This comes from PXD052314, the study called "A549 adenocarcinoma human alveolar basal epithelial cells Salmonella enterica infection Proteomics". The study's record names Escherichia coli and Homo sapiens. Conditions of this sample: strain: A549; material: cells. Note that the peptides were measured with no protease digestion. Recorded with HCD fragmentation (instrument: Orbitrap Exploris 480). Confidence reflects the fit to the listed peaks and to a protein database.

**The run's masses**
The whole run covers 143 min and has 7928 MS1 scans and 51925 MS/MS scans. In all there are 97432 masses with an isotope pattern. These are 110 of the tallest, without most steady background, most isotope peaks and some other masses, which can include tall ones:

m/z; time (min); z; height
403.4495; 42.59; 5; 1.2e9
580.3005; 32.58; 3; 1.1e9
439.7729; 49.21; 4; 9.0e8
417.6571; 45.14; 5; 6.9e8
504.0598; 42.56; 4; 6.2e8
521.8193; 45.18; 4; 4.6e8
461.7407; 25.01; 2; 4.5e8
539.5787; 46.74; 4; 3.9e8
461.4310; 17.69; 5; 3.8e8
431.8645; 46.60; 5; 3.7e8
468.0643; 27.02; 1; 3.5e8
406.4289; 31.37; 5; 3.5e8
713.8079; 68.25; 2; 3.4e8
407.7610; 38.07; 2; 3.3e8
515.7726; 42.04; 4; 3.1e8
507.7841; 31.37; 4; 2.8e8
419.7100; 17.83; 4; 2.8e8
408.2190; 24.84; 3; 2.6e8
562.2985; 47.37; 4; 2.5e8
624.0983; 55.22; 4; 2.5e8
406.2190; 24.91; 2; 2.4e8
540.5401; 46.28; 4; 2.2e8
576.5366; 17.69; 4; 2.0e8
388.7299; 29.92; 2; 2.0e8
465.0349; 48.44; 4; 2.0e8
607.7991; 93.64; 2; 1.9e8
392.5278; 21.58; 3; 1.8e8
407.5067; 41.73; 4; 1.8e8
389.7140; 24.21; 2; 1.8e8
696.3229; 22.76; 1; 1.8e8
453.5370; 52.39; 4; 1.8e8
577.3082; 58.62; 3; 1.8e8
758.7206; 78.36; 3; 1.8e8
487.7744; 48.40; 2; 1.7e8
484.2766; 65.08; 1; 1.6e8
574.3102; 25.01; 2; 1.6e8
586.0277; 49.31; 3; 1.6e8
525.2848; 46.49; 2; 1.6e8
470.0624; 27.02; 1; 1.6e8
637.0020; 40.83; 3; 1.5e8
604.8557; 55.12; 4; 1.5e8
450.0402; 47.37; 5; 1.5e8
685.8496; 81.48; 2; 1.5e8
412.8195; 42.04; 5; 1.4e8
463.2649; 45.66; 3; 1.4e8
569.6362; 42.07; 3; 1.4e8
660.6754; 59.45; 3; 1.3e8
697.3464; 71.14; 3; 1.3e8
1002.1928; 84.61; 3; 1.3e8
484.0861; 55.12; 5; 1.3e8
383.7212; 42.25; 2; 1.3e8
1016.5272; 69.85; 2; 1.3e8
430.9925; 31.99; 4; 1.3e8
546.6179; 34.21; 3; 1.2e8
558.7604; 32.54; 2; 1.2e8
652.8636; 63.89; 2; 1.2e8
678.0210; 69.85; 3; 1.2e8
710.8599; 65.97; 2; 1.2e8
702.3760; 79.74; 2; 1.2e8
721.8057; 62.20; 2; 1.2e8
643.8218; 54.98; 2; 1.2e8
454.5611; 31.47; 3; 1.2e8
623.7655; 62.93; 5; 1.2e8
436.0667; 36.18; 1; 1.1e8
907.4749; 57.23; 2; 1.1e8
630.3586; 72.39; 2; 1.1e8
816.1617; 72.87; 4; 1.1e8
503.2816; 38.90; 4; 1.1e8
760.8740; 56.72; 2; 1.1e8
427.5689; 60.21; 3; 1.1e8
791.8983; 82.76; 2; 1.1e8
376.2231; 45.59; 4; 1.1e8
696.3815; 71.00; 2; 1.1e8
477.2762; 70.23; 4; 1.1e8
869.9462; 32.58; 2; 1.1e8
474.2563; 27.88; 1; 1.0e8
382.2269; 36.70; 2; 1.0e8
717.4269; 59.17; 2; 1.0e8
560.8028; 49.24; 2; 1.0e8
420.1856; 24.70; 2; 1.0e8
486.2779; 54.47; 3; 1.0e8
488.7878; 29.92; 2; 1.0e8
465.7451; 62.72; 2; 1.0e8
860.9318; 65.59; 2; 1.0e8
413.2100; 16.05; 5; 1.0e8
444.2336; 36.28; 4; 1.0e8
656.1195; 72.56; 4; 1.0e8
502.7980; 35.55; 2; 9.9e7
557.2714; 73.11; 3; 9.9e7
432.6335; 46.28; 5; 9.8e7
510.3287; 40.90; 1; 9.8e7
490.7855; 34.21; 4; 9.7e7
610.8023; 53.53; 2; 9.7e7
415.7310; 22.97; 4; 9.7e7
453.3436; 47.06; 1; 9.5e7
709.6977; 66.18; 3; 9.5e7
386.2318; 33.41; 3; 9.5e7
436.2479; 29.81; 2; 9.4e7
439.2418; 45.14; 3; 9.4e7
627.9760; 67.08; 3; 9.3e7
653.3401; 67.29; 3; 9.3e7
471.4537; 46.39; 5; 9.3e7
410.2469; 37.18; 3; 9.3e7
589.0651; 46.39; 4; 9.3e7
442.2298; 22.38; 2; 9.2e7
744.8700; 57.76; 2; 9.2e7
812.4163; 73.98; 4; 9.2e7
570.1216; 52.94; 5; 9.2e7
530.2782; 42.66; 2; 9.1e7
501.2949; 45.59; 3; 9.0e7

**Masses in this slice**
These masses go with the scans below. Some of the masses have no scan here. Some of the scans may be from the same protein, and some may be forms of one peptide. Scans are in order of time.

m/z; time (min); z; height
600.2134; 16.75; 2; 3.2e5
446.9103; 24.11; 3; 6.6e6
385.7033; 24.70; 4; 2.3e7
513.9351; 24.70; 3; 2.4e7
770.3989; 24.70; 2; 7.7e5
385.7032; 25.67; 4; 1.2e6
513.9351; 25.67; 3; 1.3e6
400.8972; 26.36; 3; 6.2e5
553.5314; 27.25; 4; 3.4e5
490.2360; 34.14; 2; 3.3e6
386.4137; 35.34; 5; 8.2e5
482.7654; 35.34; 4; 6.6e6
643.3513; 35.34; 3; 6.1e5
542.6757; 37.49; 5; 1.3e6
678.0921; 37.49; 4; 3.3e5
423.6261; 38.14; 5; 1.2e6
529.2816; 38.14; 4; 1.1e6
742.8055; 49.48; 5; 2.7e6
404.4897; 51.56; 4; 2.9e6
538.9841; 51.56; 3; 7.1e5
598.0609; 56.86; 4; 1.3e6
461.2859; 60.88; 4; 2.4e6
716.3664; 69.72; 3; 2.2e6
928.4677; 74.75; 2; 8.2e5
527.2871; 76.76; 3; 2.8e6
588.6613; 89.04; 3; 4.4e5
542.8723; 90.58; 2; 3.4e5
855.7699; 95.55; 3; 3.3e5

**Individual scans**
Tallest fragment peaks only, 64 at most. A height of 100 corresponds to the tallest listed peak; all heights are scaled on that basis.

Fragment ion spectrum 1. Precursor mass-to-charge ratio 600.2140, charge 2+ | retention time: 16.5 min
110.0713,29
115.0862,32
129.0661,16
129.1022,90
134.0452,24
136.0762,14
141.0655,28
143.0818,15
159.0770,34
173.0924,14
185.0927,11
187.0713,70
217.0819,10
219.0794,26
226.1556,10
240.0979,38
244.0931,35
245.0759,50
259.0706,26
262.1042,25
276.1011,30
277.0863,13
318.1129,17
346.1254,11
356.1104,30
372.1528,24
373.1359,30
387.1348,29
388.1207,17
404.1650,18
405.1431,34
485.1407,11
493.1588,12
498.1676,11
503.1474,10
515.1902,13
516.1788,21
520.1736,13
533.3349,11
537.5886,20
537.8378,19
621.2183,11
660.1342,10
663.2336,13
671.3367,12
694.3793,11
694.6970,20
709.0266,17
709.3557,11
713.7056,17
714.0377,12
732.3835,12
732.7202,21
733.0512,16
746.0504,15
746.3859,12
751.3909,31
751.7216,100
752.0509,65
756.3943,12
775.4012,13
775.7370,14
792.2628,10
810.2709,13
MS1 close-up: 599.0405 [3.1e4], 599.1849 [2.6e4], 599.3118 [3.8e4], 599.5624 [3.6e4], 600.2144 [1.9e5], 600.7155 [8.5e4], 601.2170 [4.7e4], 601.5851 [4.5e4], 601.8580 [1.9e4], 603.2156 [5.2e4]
Peak labels: none
Proposed peptides: not identified

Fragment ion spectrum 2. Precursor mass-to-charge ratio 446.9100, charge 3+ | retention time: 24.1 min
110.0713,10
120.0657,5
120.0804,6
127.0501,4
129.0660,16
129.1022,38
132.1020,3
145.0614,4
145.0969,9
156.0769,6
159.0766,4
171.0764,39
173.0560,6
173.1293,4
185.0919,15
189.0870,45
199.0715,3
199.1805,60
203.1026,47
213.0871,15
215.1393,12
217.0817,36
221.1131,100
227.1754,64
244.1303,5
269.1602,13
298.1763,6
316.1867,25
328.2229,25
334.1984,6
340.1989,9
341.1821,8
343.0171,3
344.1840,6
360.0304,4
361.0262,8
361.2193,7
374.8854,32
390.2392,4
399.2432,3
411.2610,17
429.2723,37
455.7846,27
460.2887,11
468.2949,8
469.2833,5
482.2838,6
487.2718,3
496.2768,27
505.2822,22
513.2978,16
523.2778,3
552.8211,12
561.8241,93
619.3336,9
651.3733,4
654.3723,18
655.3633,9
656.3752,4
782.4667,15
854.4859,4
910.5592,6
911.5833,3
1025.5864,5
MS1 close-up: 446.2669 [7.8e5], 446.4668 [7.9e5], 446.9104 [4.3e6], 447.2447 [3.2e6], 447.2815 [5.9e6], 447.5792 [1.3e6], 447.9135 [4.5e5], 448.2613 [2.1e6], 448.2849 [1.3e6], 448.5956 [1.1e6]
Peak labels: 110.0713 is imm H; 132.1020 is y1; 189.0870 is a2; 199.0715 is b2-H2O; 217.0817 is b2; 269.1602 is y2; 340.1989 is y3; 341.1821 is internal-PDK; 374.8854 is y9+++; 455.7846 is y7++; 468.2949 is y4; 513.2978 is y8++; 523.2778 is internal-WKAH; 552.8211 is y9-H2O++; 561.8241 is y9++; 619.3336 is y10++; 654.3723 is y5; 782.4667 is y6; 910.5592 is y7; 1025.5864 is y8
Proposed peptides:
1) TDPDKKWKAHL (very strong)

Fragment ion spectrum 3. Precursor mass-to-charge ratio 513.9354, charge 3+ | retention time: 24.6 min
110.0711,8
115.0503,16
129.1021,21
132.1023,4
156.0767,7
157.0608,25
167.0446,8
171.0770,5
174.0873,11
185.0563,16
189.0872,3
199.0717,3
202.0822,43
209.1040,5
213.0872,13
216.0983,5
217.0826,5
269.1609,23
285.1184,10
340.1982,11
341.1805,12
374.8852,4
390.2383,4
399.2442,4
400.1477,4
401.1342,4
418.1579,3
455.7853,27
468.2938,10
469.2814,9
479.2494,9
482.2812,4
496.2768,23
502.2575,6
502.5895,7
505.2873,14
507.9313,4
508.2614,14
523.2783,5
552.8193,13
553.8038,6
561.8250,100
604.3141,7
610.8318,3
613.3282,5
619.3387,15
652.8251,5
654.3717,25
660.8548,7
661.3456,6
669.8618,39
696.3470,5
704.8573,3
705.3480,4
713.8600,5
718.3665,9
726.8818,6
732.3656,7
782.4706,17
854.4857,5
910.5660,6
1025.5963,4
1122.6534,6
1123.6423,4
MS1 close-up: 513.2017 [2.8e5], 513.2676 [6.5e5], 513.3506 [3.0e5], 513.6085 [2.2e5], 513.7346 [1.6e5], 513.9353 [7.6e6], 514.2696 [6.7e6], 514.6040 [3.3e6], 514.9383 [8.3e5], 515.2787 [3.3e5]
Against scan 2, the neutral mass is about 201.08 Da heavier. Recurring here: that scan's y4, y5, y6, y7, y7++, y8, y9++ and y10++. Moved by the same mass: scan 2's b2 to 418.1579 (b4 here).
Peak labels: 110.0711 is imm H; 132.1023 is y1; 174.0873 is a2; 185.0563 is b2-NH3; 189.0872 is internal-TD-CO; 199.0717 is internal-TD-H2O; 202.0822 is b2; 209.1040 is internal-AH; 213.0872 is internal-DP; 216.0983 is internal-NT; 217.0826 is internal-TD; 269.1609 is y2; 285.1184 is b3-H2O; 340.1982 is y3; 341.1805 is internal-PDK; 400.1477 is b4-H2O; 401.1342 is b4-NH3; 418.1579 is b4; 455.7853 is y7++; 468.2938 is y4; 507.9313 is p-H2O+++; 508.2614 is p-NH3+++; 523.2783 is internal-WKAH; 552.8193 is y9-H2O++; 561.8250 is y9++; 610.8318 is y10-NH3++; 619.3387 is y10++; 654.3717 is y5; 660.8548 is y11-H2O++; 661.3456 is y11-NH3++; 669.8618 is y11++; 696.3470 is b12-NH3++; 704.8573 is b12++; 718.3665 is y12-NH3++; 726.8818 is y12++; 782.4706 is y6; 910.5660 is y7; 1025.5963 is y8; 1122.6534 is y9
Proposed peptides:
1) SNTDPDKKWKAHL (very strong)

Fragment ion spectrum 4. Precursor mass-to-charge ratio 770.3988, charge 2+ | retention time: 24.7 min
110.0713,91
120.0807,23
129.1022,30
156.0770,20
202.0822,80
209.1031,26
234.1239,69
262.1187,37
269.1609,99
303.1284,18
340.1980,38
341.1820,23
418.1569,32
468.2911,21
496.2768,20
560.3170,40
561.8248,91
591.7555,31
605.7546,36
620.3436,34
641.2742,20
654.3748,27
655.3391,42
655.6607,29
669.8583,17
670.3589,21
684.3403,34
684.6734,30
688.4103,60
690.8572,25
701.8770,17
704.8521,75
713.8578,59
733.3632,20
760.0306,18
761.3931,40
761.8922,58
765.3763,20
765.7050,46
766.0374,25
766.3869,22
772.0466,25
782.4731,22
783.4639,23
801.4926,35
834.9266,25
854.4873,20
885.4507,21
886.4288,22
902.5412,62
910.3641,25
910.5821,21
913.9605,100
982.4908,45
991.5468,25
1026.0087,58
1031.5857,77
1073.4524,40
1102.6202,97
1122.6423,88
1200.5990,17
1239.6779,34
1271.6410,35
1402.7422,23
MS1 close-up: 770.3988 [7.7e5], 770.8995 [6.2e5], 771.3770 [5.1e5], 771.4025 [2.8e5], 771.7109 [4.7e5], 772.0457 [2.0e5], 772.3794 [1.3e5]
Same neutral mass as scan 3, in a different charge state and at about the same time. Recurring here: scan 3's y2, y3, y4, y5, y6, y9, y9++ and y11++.
Peak labels: 110.0713 is imm H; 202.0822 is b2; 269.1609 is y2; 303.1284 is b3; 340.1980 is y3; 341.1820 is internal-PDK; 418.1569 is b4; 468.2911 is y4; 561.8248 is y9++; 654.3748 is y5; 669.8583 is y11++; 670.3589 is y11++ 13C; 704.8521 is b12++; 761.3931 is p-H2O++; 761.8922 is p-NH3++; 782.4731 is y6; 886.4288 is b8; 1122.6423 is y9; 1200.5990 is b10; 1271.6410 is b11
Proposed peptides:
1) SNTDPDKKWKAHL (very strong)
Further peaks fit a co-eluting peptide: NFSHGTHEYHAETIKNVRTA/3 at m/z 771.38, with 262.1187 is b2; 560.3170 is y5; 688.4103 is y6; 801.4926 is y7; 902.5412 is y8; 1031.5857 is y9; 1102.6202 is y10; 1239.6779 is y11; 1402.7422 is y12

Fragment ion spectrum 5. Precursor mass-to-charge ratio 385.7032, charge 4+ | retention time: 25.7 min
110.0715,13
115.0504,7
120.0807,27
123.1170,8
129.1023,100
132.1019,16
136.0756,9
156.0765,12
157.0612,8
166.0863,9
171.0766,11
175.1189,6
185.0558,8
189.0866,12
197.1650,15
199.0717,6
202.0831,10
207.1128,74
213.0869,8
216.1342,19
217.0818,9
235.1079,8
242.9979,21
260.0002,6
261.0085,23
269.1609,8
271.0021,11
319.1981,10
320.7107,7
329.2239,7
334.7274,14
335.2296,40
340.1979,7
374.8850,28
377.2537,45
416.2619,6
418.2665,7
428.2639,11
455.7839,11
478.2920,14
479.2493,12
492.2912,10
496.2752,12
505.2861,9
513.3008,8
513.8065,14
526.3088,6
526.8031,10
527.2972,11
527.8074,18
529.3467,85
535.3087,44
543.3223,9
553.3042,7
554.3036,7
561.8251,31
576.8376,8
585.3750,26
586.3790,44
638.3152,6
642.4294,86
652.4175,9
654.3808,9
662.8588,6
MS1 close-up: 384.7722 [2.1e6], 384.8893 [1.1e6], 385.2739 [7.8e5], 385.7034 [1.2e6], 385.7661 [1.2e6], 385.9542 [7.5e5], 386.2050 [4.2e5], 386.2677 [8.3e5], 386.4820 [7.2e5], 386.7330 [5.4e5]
Same neutral mass as scan 4, at another charge. Shared peaks include that scan's b2, y2, y3 and y9++.
Peak labels: 110.0715 is imm H; 132.1019 is y1; 185.0558 is b2-NH3; 202.0831 is b2; 269.1609 is y2; 340.1979 is y3; 374.8850 is y9+++; 455.7839 is y7++; 513.3008 is y8++; 561.8251 is y9++
Proposed peptides:
1) SNTDPDKKWKAHL (strong)

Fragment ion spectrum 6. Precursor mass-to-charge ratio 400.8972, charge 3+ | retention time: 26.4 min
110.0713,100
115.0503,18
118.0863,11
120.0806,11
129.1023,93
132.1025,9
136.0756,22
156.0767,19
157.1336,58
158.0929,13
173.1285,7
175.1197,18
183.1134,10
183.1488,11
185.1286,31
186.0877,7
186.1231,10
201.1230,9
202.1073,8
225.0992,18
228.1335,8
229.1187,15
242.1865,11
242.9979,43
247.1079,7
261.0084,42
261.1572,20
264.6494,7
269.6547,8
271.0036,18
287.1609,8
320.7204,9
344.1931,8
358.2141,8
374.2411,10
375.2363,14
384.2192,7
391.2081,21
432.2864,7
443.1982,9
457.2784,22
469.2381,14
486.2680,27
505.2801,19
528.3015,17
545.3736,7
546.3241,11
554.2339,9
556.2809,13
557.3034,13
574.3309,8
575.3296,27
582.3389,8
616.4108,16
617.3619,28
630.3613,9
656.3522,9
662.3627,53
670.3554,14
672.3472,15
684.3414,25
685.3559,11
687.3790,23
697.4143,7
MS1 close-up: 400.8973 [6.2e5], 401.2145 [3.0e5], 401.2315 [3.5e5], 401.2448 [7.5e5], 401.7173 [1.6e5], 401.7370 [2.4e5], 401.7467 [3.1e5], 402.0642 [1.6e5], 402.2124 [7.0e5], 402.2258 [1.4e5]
Peak labels: 115.0503 is y1-H2O; 261.1572 is y2; 358.2141 is b3; 374.2411 is y3; 469.2381 is b4-NH3; 486.2680 is b4; 505.2801 is y4
Proposed peptides:
1) KTQQPLMLKN (strong)

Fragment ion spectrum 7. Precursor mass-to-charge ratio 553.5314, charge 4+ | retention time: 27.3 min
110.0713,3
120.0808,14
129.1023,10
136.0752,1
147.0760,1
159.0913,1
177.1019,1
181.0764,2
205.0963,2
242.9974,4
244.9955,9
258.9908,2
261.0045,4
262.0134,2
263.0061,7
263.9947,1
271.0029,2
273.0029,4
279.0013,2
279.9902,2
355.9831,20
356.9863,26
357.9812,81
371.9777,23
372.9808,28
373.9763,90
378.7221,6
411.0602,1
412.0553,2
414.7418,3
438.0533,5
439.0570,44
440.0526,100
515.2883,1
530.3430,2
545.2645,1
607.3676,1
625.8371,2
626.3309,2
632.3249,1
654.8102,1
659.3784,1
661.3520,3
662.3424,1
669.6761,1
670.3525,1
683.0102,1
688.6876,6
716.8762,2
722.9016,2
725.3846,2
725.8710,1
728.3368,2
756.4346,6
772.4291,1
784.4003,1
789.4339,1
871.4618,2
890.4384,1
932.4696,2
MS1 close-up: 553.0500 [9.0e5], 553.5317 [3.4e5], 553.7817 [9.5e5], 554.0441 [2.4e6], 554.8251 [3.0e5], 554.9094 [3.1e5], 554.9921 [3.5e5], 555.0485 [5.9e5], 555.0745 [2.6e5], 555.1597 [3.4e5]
Peak labels: 110.0713 is imm H; 120.0808 is imm F; 159.0913 is imm W; 177.1019 is a2; 205.0963 is b2; 378.7221 is y6++; 530.3430 is y4; 625.8371 is y11++; 659.3784 is y5; 661.3520 is y12++; 669.6761 is y17+++; 688.6876 is y18+++; 716.8762 is y13-NH3++; 725.3846 is y13++; 728.3368 is b13++; 756.4346 is y6; 789.4339 is y14++; 871.4618 is y7
Proposed peptides:
1) FGNEWKQAGGHKDPEKNRL (strong)

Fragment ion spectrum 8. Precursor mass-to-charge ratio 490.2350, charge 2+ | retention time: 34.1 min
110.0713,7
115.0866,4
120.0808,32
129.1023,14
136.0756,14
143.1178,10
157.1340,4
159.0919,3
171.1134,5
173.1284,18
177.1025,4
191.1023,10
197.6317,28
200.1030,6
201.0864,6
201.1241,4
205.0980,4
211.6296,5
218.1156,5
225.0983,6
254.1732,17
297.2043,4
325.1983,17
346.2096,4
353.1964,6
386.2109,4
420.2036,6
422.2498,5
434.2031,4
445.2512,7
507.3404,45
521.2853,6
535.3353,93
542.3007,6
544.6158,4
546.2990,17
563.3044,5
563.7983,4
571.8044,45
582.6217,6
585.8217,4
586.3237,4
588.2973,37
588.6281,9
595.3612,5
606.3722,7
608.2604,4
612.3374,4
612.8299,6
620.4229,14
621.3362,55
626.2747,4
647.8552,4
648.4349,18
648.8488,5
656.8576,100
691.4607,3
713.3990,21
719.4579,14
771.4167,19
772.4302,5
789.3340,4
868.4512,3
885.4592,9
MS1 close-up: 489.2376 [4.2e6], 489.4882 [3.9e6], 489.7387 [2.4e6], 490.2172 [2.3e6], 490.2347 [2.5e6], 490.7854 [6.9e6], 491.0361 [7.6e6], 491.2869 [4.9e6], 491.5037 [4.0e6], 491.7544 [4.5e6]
Peak labels: 120.0808 is imm F; 159.0919 is imm W; 177.1025 is a2; 200.1030 is y2-H2O; 201.0864 is y2-NH3; 205.0980 is b2; 218.1156 is y2; 346.2096 is y3
Proposed peptides:
1) FGNEWKQA (strong)
Further peaks fit a co-eluting peptide: PRAPIIAVTRNPQTARQA/4 at m/z 490.79, with 325.1983 is b3; 422.2498 is b4; 445.2512 is y4; 535.3353 is b5; 546.2990 is y5; 719.4579 is b7; 885.4592 is y8

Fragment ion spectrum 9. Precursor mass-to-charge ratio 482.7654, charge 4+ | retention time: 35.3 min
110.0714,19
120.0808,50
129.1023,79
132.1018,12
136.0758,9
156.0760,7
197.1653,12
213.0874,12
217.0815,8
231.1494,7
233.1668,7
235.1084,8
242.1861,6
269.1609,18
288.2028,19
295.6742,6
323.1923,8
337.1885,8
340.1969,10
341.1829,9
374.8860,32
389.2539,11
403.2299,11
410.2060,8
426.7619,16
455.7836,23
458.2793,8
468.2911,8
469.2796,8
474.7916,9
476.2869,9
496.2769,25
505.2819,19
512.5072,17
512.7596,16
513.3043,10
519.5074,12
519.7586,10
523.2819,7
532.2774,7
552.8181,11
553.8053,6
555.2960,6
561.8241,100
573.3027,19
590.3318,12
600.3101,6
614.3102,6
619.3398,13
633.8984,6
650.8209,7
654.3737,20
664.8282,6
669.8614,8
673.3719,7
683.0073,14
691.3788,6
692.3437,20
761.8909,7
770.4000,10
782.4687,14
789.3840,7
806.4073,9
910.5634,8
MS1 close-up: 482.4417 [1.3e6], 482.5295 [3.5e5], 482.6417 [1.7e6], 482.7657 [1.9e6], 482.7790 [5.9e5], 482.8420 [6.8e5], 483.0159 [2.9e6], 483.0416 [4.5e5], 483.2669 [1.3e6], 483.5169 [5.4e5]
Relative to scan 3, this peptide measures about 388.25 Da heavier. Recurring here: that scan's y4, y5, y6, y7, y7++, y9++, y10++ and y11++. Moved by the same mass: scan 3's b2 to 590.3318 (b5 here), b4 to 806.4073 (b7 here).
Peak labels: 110.0714 is imm H; 120.0808 is imm F; 132.1018 is y1; 213.0874 is internal-DP; 217.0815 is internal-TD; 235.1084 is internal-FS; 242.1861 is b2; 269.1609 is y2; 337.1885 is b6-H2O++; 340.1969 is y3; 341.1829 is internal-PDK; 374.8860 is y9+++; 389.2539 is b3; 455.7836 is y7++; 458.2793 is b4-H2O; 468.2911 is y4; 469.2796 is internal-PDKK; 476.2869 is b4; 513.3043 is y8++; 523.2819 is internal-WKAH; 552.8181 is y9-H2O++; 561.8241 is y9++; 573.3027 is b5-NH3; 590.3318 is b5; 619.3398 is y10++; 654.3737 is y5; 669.8614 is y11++; 673.3719 is b6-H2O; 691.3788 is b6; 761.8909 is y13-NH3++; 770.4000 is y13++; 782.4687 is y6; 789.3840 is b7-NH3; 806.4073 is b7; 910.5634 is y7
Proposed peptides:
1) KIFSNTDPDKKWKAHL (very strong)

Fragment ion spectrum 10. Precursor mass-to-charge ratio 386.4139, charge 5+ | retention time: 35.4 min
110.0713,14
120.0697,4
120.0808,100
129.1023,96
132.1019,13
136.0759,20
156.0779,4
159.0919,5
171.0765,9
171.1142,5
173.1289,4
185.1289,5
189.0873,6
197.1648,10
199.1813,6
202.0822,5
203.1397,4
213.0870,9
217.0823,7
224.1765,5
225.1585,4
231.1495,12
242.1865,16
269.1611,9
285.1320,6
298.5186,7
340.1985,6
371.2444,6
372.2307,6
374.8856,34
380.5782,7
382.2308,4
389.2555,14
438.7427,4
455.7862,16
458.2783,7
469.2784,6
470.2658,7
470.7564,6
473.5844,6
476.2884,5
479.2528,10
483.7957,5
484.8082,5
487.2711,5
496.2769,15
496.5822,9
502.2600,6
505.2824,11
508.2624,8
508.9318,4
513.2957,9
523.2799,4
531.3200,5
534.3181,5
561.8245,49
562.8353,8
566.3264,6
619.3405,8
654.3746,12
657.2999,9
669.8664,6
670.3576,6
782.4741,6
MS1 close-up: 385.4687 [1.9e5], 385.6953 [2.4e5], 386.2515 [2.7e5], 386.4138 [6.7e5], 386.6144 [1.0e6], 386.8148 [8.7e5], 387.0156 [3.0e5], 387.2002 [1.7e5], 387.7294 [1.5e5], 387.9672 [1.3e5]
Same neutral mass as scan 9, in a different charge state and at about the same time. The peaks in common include scan 9's y5, y6, y7++, y8++, y9++, y9+++, y10++ and y11++.
Peak labels: 110.0713 is imm H; 120.0808 is imm F; 132.1019 is y1; 159.0919 is imm W; 189.0873 is internal-TD-CO; 202.0822 is internal-SN; 213.0870 is internal-DP; 217.0823 is internal-TD; 224.1765 is b2-H2O; 225.1585 is b2-NH3; 242.1865 is b2; 269.1611 is y2; 340.1985 is y3; 371.2444 is b3-H2O; 372.2307 is b3-NH3; 374.8856 is y9+++; 389.2555 is b3; 455.7862 is y7++; 458.2783 is b4-H2O; 469.2784 is internal-PDKK; 476.2884 is b4; 513.2957 is y8++; 523.2799 is internal-WKAH; 561.8245 is y9++; 619.3405 is y10++; 654.3746 is y5; 669.8664 is y11++; 782.4741 is y6
Proposed peptides:
1) KIFSNTDPDKKWKAHL (very strong)

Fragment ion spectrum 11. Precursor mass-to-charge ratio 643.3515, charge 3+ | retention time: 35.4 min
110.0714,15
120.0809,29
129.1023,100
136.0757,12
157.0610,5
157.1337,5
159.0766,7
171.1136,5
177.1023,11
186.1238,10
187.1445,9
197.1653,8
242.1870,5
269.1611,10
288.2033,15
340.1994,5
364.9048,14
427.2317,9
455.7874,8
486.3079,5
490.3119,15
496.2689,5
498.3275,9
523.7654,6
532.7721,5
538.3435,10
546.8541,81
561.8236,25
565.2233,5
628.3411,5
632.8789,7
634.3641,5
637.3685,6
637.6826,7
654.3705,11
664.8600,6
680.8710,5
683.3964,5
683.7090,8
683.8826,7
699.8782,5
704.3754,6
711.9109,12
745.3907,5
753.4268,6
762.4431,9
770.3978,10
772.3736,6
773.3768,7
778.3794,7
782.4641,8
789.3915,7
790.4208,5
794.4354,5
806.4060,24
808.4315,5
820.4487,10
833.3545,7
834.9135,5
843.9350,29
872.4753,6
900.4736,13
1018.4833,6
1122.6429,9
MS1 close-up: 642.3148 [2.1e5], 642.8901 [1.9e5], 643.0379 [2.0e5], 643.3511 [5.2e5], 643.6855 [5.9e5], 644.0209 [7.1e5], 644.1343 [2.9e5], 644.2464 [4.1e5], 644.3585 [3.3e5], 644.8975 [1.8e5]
The same neutral mass as scan 9, in a different charge state and at about the same time. Recurring here: that scan's b7, y2, y3, y5, y6, y7++, y9++ and y13++.
Peak labels: 110.0714 is imm H; 120.0809 is imm F; 186.1238 is b3-H2O++; 242.1870 is b2; 269.1611 is y2; 340.1994 is y3; 455.7874 is y7++; 561.8236 is y9++; 637.6826 is p-NH3+++; 654.3705 is y5; 770.3978 is y13++; 782.4641 is y6; 789.3915 is b7-NH3; 806.4060 is b7; 843.9350 is y14++; 900.4736 is y15++; 1018.4833 is b9; 1122.6429 is y9
Proposed peptides:
1) KIFSNTDPDKKWKAHL (very strong)

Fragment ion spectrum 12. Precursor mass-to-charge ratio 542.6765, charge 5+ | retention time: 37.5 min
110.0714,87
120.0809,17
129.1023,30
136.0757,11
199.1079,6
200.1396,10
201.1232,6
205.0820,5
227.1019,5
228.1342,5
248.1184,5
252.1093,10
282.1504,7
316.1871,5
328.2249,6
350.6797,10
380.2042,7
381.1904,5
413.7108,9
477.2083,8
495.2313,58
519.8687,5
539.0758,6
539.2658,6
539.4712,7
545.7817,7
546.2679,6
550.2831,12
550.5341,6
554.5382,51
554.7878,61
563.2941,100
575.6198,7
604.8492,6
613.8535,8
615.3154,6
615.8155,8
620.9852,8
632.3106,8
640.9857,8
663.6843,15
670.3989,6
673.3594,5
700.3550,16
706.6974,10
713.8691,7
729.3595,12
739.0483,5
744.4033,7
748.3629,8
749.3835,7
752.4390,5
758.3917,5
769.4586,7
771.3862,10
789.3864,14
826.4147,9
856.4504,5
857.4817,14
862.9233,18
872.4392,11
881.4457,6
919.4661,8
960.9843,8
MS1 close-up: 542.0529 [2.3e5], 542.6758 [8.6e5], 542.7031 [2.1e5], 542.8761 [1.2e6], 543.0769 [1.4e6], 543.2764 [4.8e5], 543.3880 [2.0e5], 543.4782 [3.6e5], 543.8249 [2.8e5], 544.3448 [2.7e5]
Peak labels: 110.0714 is imm H; 120.0809 is imm F; 136.0757 is imm Y; 199.1079 is internal-PE-CO; 201.1232 is internal-LS; 227.1019 is internal-PE; 248.1184 is b5++; 252.1093 is b3; 282.1504 is y4++; 350.6797 is y5++; 380.2042 is b4; 381.1904 is internal-HKD; 495.2313 is b5; 519.8687 is y21^5; 539.0758 is p-H2O^5; 539.2658 is p-NH3^5; 539.4712 is p-NH3^5 13C; 546.2679 is y4-NH3; 563.2941 is y4; 575.6198 is b15+++; 620.9852 is y15+++; 663.6843 is y16+++; 700.3550 is y5; 706.6974 is y17+++; 739.0483 is y18+++; 771.3862 is y6; 789.3864 is b14++; 862.9233 is b15++; 872.4392 is y7; 919.4661 is b16++; 960.9843 is b17-H2O++
Proposed peptides:
1) GGHKDPEKNRLSEEFLTAHPRYQ (very strong)

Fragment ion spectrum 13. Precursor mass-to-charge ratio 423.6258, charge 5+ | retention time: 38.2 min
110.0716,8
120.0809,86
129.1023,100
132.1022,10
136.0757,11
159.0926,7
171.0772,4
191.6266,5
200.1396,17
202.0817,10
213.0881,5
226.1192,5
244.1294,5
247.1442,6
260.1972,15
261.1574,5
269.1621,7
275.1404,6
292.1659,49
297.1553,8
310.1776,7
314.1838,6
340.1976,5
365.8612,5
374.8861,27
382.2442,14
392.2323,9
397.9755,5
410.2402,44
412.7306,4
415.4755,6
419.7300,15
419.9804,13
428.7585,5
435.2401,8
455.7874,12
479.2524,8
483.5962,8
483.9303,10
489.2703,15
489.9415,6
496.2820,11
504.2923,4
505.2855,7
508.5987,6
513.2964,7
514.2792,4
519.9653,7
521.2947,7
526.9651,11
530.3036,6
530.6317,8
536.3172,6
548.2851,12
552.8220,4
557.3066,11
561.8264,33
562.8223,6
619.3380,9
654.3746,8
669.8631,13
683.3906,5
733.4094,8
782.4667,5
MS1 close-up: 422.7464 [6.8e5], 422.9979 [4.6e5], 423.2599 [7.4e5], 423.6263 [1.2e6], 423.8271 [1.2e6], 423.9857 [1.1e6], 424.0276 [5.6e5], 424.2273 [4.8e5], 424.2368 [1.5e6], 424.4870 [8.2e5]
Compared with scan 10, the neutral mass is about 186.06 Da heavier. Shared peaks include scan 10's y5, y6, y7++, y8++, y9++, y9+++, y10++ and y11++.
Peak labels: 110.0716 is imm H; 120.0809 is imm F; 132.1022 is y1; 159.0926 is imm W; 269.1621 is y2; 297.1553 is b3-H2O; 340.1976 is y3; 374.8861 is y9+++; 410.2402 is b4-H2O; 455.7874 is y7++; 504.2923 is y8-H2O++; 513.2964 is y8++; 552.8220 is y9-H2O++; 557.3066 is b5-H2O; 561.8264 is y9++; 619.3380 is y10++; 654.3746 is y5; 669.8631 is y11++; 782.4667 is y6
Proposed peptides:
1) EGKIFSNTDPDKKWKAHL (very strong)

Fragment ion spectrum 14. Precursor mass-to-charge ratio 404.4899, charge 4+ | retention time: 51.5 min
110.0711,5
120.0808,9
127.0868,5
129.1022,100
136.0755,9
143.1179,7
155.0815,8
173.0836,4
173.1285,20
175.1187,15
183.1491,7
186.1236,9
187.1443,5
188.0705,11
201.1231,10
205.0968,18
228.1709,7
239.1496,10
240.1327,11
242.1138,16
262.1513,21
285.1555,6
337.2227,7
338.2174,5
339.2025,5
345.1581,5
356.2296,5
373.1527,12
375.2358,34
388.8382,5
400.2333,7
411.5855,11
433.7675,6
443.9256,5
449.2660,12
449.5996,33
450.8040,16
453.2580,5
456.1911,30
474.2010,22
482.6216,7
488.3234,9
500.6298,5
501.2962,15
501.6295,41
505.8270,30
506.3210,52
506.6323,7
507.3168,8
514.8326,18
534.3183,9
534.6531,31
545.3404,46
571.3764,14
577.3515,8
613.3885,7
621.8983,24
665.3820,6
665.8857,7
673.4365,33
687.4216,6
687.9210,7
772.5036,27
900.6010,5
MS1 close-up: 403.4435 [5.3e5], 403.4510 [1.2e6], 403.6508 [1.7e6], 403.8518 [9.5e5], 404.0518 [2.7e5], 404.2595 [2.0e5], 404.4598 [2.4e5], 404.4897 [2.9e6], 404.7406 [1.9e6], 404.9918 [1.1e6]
Peak labels: 127.0868 is a2; 155.0815 is b2; 173.1285 is internal-LS-CO; 175.1187 is y1; 186.1236 is internal-KG; 201.1231 is internal-LS; 228.1709 is internal-KV; 242.1138 is b3; 262.1513 is y2; 337.2227 is y6++; 345.1581 is a4; 356.2296 is internal-QKV; 373.1527 is b4; 375.2358 is y3; 400.2333 is p-NH3++++; 450.8040 is y8++; 456.1911 is b5-H2O; 474.2010 is b5; 488.3234 is y4; 505.8270 is y9-H2O++; 506.3210 is y9-NH3++; 506.6323 is y14+++; 514.8326 is y9++; 545.3404 is y5; 571.3764 is y10++; 613.3885 is y11-NH3++; 621.8983 is y11++; 673.4365 is y6; 687.4216 is y12++; 687.9210 is y12++ 13C; 772.5036 is y7; 900.6010 is y8
Proposed peptides:
1) PGSMTIQKVKGLLSR (very strong)

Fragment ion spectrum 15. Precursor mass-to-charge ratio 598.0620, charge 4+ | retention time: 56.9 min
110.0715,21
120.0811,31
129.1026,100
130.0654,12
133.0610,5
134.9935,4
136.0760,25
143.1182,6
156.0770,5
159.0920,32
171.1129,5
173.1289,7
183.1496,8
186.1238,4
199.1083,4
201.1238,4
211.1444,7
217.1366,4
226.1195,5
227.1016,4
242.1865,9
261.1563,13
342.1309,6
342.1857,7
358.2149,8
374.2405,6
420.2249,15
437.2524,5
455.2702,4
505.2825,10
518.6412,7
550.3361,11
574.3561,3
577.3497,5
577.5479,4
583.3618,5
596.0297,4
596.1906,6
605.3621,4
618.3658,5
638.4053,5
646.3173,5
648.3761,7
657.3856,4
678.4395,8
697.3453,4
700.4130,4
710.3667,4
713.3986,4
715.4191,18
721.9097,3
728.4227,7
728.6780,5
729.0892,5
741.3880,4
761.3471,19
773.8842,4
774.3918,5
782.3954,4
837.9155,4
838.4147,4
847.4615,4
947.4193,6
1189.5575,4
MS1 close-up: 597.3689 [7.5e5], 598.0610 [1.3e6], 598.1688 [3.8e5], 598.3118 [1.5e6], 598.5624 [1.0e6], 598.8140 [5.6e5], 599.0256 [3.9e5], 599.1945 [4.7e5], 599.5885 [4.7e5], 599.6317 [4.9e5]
Relative to scan 6, this peptide measures about 1188.55 Da heavier. The peaks in common include that scan's y2, y3 and y4.
Peak labels: 133.0610 is y1; 136.0760 is imm Y; 159.0920 is imm W; 226.1195 is internal-GAP; 261.1563 is y2; 342.1309 is internal-PED; 342.1857 is internal-PLM; 358.2149 is y6++; 374.2405 is y3; 420.2249 is b4; 455.2702 is internal-PLML; 505.2825 is y4; 583.3618 is internal-PLMLK; 618.3658 is y5; 646.3173 is b6; 648.3761 is y11-H2O++; 657.3856 is y11++; 710.3667 is b18+++; 713.3986 is y12-NH3++; 715.4191 is y6; 721.9097 is y12++; 761.3471 is b7; 773.8842 is b13++; 774.3918 is b13++ 13C; 837.9155 is b14++; 838.4147 is b14++ 13C; 947.4193 is b8; 1189.5575 is b10
Proposed peptides:
1) KYGAPEDWELKTQQPLMLKN (very strong)

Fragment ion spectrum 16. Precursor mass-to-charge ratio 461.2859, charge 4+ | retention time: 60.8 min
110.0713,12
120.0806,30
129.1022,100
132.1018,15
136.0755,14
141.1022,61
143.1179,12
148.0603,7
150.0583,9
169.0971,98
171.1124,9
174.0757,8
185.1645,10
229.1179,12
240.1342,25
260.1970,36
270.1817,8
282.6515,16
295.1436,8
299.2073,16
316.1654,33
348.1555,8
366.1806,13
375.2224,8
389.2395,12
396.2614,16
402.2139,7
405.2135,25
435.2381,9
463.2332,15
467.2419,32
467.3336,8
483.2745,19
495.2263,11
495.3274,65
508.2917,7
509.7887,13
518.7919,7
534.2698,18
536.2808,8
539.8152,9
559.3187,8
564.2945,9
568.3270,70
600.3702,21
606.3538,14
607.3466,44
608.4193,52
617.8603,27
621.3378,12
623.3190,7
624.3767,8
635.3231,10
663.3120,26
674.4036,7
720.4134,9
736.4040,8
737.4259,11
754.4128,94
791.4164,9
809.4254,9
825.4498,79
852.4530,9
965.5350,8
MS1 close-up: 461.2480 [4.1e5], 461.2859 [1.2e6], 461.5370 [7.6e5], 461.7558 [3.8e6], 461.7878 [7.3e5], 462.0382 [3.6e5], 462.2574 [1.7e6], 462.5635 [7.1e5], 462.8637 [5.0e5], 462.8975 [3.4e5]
Peak labels: 110.0713 is imm H; 141.1022 is b3-H2O++; 169.0971 is b2-NH3; 229.1179 is y2-H2O; 270.1817 is internal-LVG; 299.2073 is b3; 375.2224 is y3; 396.2614 is b4; 467.3336 is a5; 483.2745 is y8++; 495.3274 is b5; 539.8152 is y9++; 559.3187 is y10-H2O++; 568.3270 is y10++; 600.3702 is y5; 608.4193 is b6; 617.8603 is y11++; 674.4036 is y12++; 737.4259 is y6; 852.4530 is y7; 965.5350 is y8
Proposed peptides:
1) KGIPVLVGLLDHPKKEV (very strong)
Further peaks fit a co-eluting peptide: PAFFAEKL/2 at m/z 461.76, with 132.1018 is y1; 260.1970 is y2; 316.1654 is b3; 389.2395 is y3; 463.2332 is b4; 534.2698 is b5; 607.3466 is y5; 663.3120 is b6; 754.4128 is y6; 825.4498 is y7

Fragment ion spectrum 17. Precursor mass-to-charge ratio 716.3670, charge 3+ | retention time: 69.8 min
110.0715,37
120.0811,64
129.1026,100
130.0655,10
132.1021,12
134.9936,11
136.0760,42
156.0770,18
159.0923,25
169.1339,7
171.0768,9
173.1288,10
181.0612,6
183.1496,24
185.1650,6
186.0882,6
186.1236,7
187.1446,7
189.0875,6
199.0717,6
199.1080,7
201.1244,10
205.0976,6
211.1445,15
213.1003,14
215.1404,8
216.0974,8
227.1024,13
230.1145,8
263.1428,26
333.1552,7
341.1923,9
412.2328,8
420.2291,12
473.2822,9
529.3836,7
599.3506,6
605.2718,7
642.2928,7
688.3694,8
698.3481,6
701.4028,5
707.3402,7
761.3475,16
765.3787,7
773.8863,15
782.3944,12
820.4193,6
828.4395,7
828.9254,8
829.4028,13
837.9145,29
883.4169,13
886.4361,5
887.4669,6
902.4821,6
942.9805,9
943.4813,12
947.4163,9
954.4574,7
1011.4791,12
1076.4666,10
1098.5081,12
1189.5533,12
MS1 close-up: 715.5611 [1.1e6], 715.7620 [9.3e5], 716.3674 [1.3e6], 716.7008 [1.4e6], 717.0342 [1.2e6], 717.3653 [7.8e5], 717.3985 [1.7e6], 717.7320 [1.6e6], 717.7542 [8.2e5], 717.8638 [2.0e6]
Relative to scan 15, the neutral mass is about 242.14 Da lighter. Recurring here: scan 15's b4, b7, b8, b10, b13++ and b14++. Moved by the same mass: scan 15's y3 to 132.1021 (y1 here), y4 to 263.1428 (y2 here), y6 to 473.2822 (y4 here).
Peak labels: 132.1021 is y1; 136.0760 is imm Y; 159.0923 is imm W; 263.1428 is y2; 420.2291 is b4; 473.2822 is y4; 761.3475 is b7; 765.3787 is b13-NH3++; 773.8863 is b13++; 829.4028 is b14-NH3++; 837.9145 is b14++; 886.4361 is b15++; 942.9805 is b16++; 943.4813 is b16++ 13C; 947.4163 is b8; 1076.4666 is b9; 1189.5533 is b10
Proposed peptides:
1) KYGAPEDWELKTQQPLML (very strong)

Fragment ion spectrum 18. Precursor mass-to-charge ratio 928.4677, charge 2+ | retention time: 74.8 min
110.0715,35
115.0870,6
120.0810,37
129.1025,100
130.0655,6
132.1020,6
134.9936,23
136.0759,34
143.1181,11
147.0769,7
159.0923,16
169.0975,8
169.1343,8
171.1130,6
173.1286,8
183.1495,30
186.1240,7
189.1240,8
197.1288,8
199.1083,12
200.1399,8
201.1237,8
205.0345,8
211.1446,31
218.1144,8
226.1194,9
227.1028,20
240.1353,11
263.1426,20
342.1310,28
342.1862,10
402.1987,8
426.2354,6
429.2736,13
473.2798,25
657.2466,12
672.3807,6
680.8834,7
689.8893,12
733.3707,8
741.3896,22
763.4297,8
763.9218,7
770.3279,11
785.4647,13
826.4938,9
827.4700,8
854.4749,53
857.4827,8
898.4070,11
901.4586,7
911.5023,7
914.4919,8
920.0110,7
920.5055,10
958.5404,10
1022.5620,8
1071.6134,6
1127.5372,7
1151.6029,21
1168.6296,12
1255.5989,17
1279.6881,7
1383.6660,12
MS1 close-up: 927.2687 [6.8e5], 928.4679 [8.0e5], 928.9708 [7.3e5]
Against scan 17, this peptide measures about 291.16 Da lighter. Shared peaks include that scan's y1, y2 and y4.
Peak labels: 132.1020 is y1; 159.0923 is imm W; 226.1194 is b3; 263.1426 is y2; 473.2798 is y4; 958.5404 is y8; 1127.5372 is b10; 1255.5989 is b11; 1383.6660 is b12
Proposed peptides:
1) GAPEDWELKTQQPLML (very strong)

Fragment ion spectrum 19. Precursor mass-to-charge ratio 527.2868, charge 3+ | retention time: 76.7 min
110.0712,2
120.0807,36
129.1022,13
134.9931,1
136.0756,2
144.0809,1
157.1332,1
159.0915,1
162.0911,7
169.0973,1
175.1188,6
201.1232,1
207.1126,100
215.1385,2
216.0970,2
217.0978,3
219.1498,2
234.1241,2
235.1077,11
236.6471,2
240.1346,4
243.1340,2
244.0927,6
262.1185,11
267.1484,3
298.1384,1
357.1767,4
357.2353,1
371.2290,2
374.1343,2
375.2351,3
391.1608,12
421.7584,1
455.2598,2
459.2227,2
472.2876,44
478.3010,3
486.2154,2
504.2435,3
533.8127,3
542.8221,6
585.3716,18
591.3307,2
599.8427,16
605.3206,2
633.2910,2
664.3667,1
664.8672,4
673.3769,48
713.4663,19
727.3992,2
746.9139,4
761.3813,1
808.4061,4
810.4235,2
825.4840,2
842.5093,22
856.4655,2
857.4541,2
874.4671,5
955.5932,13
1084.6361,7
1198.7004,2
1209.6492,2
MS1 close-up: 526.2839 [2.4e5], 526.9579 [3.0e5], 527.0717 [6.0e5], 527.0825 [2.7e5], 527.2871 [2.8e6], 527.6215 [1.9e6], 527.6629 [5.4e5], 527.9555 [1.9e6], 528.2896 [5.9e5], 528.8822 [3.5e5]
Peak labels: 120.0807 is imm F; 175.1188 is y1; 201.1232 is internal-SL; 207.1126 is a2; 215.1385 is internal-EL-CO; 216.0970 is internal-NE-CO; 217.0978 is b2-H2O; 234.1241 is internal-FN-CO; 235.1077 is b2; 236.6471 is y4++; 243.1340 is internal-EL; 244.0927 is internal-NE; 262.1185 is internal-FN; 357.1767 is internal-NEL; 357.2353 is y6++; 371.2290 is internal-LEK; 375.2351 is y3; 391.1608 is internal-FNE; 421.7584 is y7++; 455.2598 is y4-NH3; 472.2876 is y4; 478.3010 is y8++; 486.2154 is internal-NELE; 504.2435 is internal-FNEL; 533.8127 is y9-H2O++; 542.8221 is y9++; 585.3716 is y5; 591.3307 is y10-NH3++; 599.8427 is y10++; 664.3667 is y11-H2O++; 664.8672 is y11-NH3++; 673.3769 is y11++; 713.4663 is y6; 746.9139 is y12++; 825.4840 is y7-NH3; 842.5093 is y7; 955.5932 is y8; 1084.6361 is y9
Proposed peptides:
1) SFFNELEKLPSLR (very strong)

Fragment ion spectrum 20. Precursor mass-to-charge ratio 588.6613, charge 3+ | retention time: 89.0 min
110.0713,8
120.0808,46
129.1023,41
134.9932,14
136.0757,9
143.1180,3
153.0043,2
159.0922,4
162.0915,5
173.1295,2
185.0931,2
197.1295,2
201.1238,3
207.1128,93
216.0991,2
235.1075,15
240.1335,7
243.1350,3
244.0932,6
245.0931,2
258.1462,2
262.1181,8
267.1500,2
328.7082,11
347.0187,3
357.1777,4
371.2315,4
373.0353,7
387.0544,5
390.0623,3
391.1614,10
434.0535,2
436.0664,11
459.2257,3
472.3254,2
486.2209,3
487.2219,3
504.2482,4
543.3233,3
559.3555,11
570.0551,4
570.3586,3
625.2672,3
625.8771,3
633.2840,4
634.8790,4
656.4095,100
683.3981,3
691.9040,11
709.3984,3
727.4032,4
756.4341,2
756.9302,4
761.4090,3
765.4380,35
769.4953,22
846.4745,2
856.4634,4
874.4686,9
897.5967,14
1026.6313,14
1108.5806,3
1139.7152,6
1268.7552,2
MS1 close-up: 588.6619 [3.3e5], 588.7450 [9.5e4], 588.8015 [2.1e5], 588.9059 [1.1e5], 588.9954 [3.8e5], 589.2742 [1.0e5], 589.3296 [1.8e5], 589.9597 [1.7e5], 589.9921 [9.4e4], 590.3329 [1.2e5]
Relative to scan 19, this peptide measures about 184.12 Da heavier. The peaks in common include that scan's b2. Moved by the same mass, divided by the ion's charge: scan 19's y3 to 559.3555 (y5 here), y4 to 656.4095 (y6 here), y4++ to 328.7082 (y6++ here), y5 to 769.4953 (y7 here), y6 to 897.5967 (y8 here).
Peak labels: 120.0808 is imm F; 173.1295 is internal-SL-CO; 185.0931 is internal-PS; 201.1238 is internal-SL; 207.1128 is a2; 216.0991 is internal-NE-CO; 235.1075 is b2; 240.1335 is internal-EK-H2O; 243.1350 is internal-EL; 244.0932 is internal-NE; 258.1462 is internal-EK; 262.1181 is internal-FN; 328.7082 is y6++; 357.1777 is internal-NEL; 371.2315 is internal-LEK; 391.1614 is internal-FNE; 472.3254 is y4; 486.2209 is internal-NELE; 504.2482 is internal-FNEL; 559.3555 is y5; 570.3586 is y10++; 625.2672 is b5; 625.8771 is y11-H2O++; 634.8790 is y11++; 656.4095 is y6; 683.3981 is y12-NH3++; 691.9040 is y12++; 756.4341 is y13-H2O++; 756.9302 is y13-NH3++; 765.4380 is y13++; 769.4953 is y7; 897.5967 is y8; 1026.6313 is y9; 1108.5806 is b9; 1139.7152 is y10; 1268.7552 is y11
Proposed peptides:
1) SFFNELEKLPSLRAL (very strong)

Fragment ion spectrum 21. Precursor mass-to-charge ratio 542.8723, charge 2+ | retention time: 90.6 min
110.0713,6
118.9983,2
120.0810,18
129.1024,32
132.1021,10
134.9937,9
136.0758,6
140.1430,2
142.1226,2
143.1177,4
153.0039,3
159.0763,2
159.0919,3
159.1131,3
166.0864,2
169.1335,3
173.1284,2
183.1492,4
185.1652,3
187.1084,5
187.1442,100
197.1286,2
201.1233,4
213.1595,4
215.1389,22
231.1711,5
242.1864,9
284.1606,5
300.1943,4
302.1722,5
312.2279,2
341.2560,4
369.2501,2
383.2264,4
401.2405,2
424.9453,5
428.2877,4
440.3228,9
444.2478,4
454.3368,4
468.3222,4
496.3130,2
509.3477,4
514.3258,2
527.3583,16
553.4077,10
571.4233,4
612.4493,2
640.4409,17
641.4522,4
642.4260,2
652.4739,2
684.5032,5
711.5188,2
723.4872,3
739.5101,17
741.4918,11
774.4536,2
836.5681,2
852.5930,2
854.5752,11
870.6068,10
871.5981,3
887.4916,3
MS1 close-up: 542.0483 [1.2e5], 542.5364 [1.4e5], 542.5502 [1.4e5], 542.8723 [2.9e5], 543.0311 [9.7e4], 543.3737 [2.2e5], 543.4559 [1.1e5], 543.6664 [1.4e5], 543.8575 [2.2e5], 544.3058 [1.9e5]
Peak labels: 132.1021 is y1; 159.1131 is internal-SV-CO; 173.1284 is internal-LS-CO; 187.1084 is internal-SV; 187.1442 is a2; 197.1286 is b2-H2O; 201.1233 is internal-LS; 213.1595 is y2-H2O; 215.1389 is b2; 231.1711 is y2; 242.1864 is internal-LK; 284.1606 is b3-H2O; 300.1943 is internal-LSV; 302.1722 is b3; 312.2279 is internal-VLV; 341.2560 is internal-VLK; 383.2264 is b4-H2O; 401.2405 is b4; 428.2877 is internal-SVLK; 440.3228 is internal-VLKV; 468.3222 is b9-H2O++; 496.3130 is b5-H2O; 514.3258 is b5; 571.4233 is y5; 642.4260 is b6; 684.5032 is y6; 723.4872 is b7-H2O; 741.4918 is b7; 836.5681 is b8-H2O; 852.5930 is y8-H2O; 854.5752 is b8; 870.6068 is y8
Proposed peptides:
1) TLSVLKVLVL (very strong)

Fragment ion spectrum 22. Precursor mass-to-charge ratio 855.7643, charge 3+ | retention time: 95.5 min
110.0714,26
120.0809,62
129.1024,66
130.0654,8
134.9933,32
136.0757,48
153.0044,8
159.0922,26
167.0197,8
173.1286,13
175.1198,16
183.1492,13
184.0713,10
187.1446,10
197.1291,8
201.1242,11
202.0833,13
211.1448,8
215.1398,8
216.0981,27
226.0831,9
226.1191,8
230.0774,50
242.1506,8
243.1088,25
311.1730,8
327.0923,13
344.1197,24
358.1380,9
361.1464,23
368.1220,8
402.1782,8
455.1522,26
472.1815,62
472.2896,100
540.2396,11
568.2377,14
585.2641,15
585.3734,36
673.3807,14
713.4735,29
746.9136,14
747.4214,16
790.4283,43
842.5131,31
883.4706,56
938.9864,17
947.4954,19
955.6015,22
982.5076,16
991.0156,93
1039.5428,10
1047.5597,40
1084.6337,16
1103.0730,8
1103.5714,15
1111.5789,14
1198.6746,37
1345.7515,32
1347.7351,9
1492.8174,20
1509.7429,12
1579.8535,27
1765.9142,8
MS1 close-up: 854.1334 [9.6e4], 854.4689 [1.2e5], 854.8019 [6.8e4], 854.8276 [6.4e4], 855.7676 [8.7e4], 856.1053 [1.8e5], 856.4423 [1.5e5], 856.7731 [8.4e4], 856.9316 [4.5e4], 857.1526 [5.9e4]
Against scan 19, this peptide measures about 985.43 Da heavier. The peaks in common include that scan's y4, y5, y6, y7, y8, y9, y11++ and y12++.
Peak labels: 120.0809 is imm F; 159.0922 is imm W; 173.1286 is internal-IS-CO; 175.1198 is y1; 183.1492 is internal-LP-CO; 201.1242 is internal-IS; 202.0833 is a2; 211.1448 is internal-LP; 216.0981 is internal-SQ; 230.0774 is b2; 242.1506 is internal-QI; 243.1088 is internal-NQ; 327.0923 is b3-NH3; 344.1197 is b3; 358.1380 is internal-DNQ; 402.1782 is internal-SQW; 455.1522 is b4-NH3; 472.1815 is b4; 472.2896 is y4; 568.2377 is b5-NH3; 585.2641 is b5; 585.3734 is y5; 673.3807 is y11++; 713.4735 is y6; 746.9136 is y12++; 747.4214 is y12++ 13C; 790.4283 is y13++; 842.5131 is y7; 883.4706 is y14++; 938.9864 is y15-NH3++; 947.4954 is y15++; 955.6015 is y8; 982.5076 is y16-NH3++; 991.0156 is y16++; 1047.5597 is y17++; 1084.6337 is y9; 1103.0730 is y18-NH3++; 1103.5714 is y18-NH3++ 13C; 1111.5789 is y18++; 1198.6746 is y10; 1345.7515 is y11; 1492.8174 is y12; 1579.8535 is y13; 1765.9142 is y14
Proposed peptides:
1) NDNQISQWSFFNELEKLPSLR (very strong)

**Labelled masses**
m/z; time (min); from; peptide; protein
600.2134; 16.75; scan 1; unlabelled; -
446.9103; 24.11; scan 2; TDPDKKWKAHL; LACTB2
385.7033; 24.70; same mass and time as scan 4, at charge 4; SNTDPDKKWKAHL; LACTB2
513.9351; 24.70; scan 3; SNTDPDKKWKAHL; LACTB2
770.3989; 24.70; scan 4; SNTDPDKKWKAHL; LACTB2
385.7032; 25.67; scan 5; SNTDPDKKWKAHL; LACTB2
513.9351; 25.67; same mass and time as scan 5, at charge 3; SNTDPDKKWKAHL; LACTB2
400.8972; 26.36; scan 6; KTQQPLMLKN; TBCE
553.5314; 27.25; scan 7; FGNEWKQAGGHKDPEKNRL; TBCE
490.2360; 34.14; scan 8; FGNEWKQA; TBCE
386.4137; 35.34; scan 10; KIFSNTDPDKKWKAHL; LACTB2
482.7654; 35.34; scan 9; KIFSNTDPDKKWKAHL; LACTB2
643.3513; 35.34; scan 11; KIFSNTDPDKKWKAHL; LACTB2
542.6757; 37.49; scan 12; GGHKDPEKNRLSEEFLTAHPRYQ; TBCE
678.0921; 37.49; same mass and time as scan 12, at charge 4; GGHKDPEKNRLSEEFLTAHPRYQ; TBCE
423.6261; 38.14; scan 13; EGKIFSNTDPDKKWKAHL; LACTB2
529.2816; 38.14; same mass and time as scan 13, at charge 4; EGKIFSNTDPDKKWKAHL; LACTB2
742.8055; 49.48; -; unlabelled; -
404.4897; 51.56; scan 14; PGSMTIQKVKGLLSR; TBCE
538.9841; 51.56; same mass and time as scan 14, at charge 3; PGSMTIQKVKGLLSR; TBCE
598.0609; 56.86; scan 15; KYGAPEDWELKTQQPLMLKN; TBCE
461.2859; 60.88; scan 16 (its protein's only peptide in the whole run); KGIPVLVGLLDHPKKEV; CTNND1 (rests on one peptide)
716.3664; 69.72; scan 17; KYGAPEDWELKTQQPLML; TBCE
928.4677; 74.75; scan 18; GAPEDWELKTQQPLML; TBCE
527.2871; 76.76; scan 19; SFFNELEKLPSLR; TBCE
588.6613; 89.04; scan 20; SFFNELEKLPSLRAL; TBCE
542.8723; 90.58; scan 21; TLSVLKVLVL; TBCE
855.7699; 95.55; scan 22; NDNQISQWSFFNELEKLPSLR; TBCE

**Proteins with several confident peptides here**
- Scans 2, 3, 4, 5, 9, 10, 11 and 13: 4 peptides of Endoribonuclease LACTB2 (LACTB2, Q53H82). These scans cover residues 271-288 of its 288 residues.
- Scans 6, 7, 8, 12, 14, 15, 17, 18, 19, 20, 21 and 22: 12 peptides of Tubulin-specific chaperone E (TBCE, Q15813). These scans cover residues 202-211, 315-337, 389-419, 424-443 and 466-480 of its 527 residues.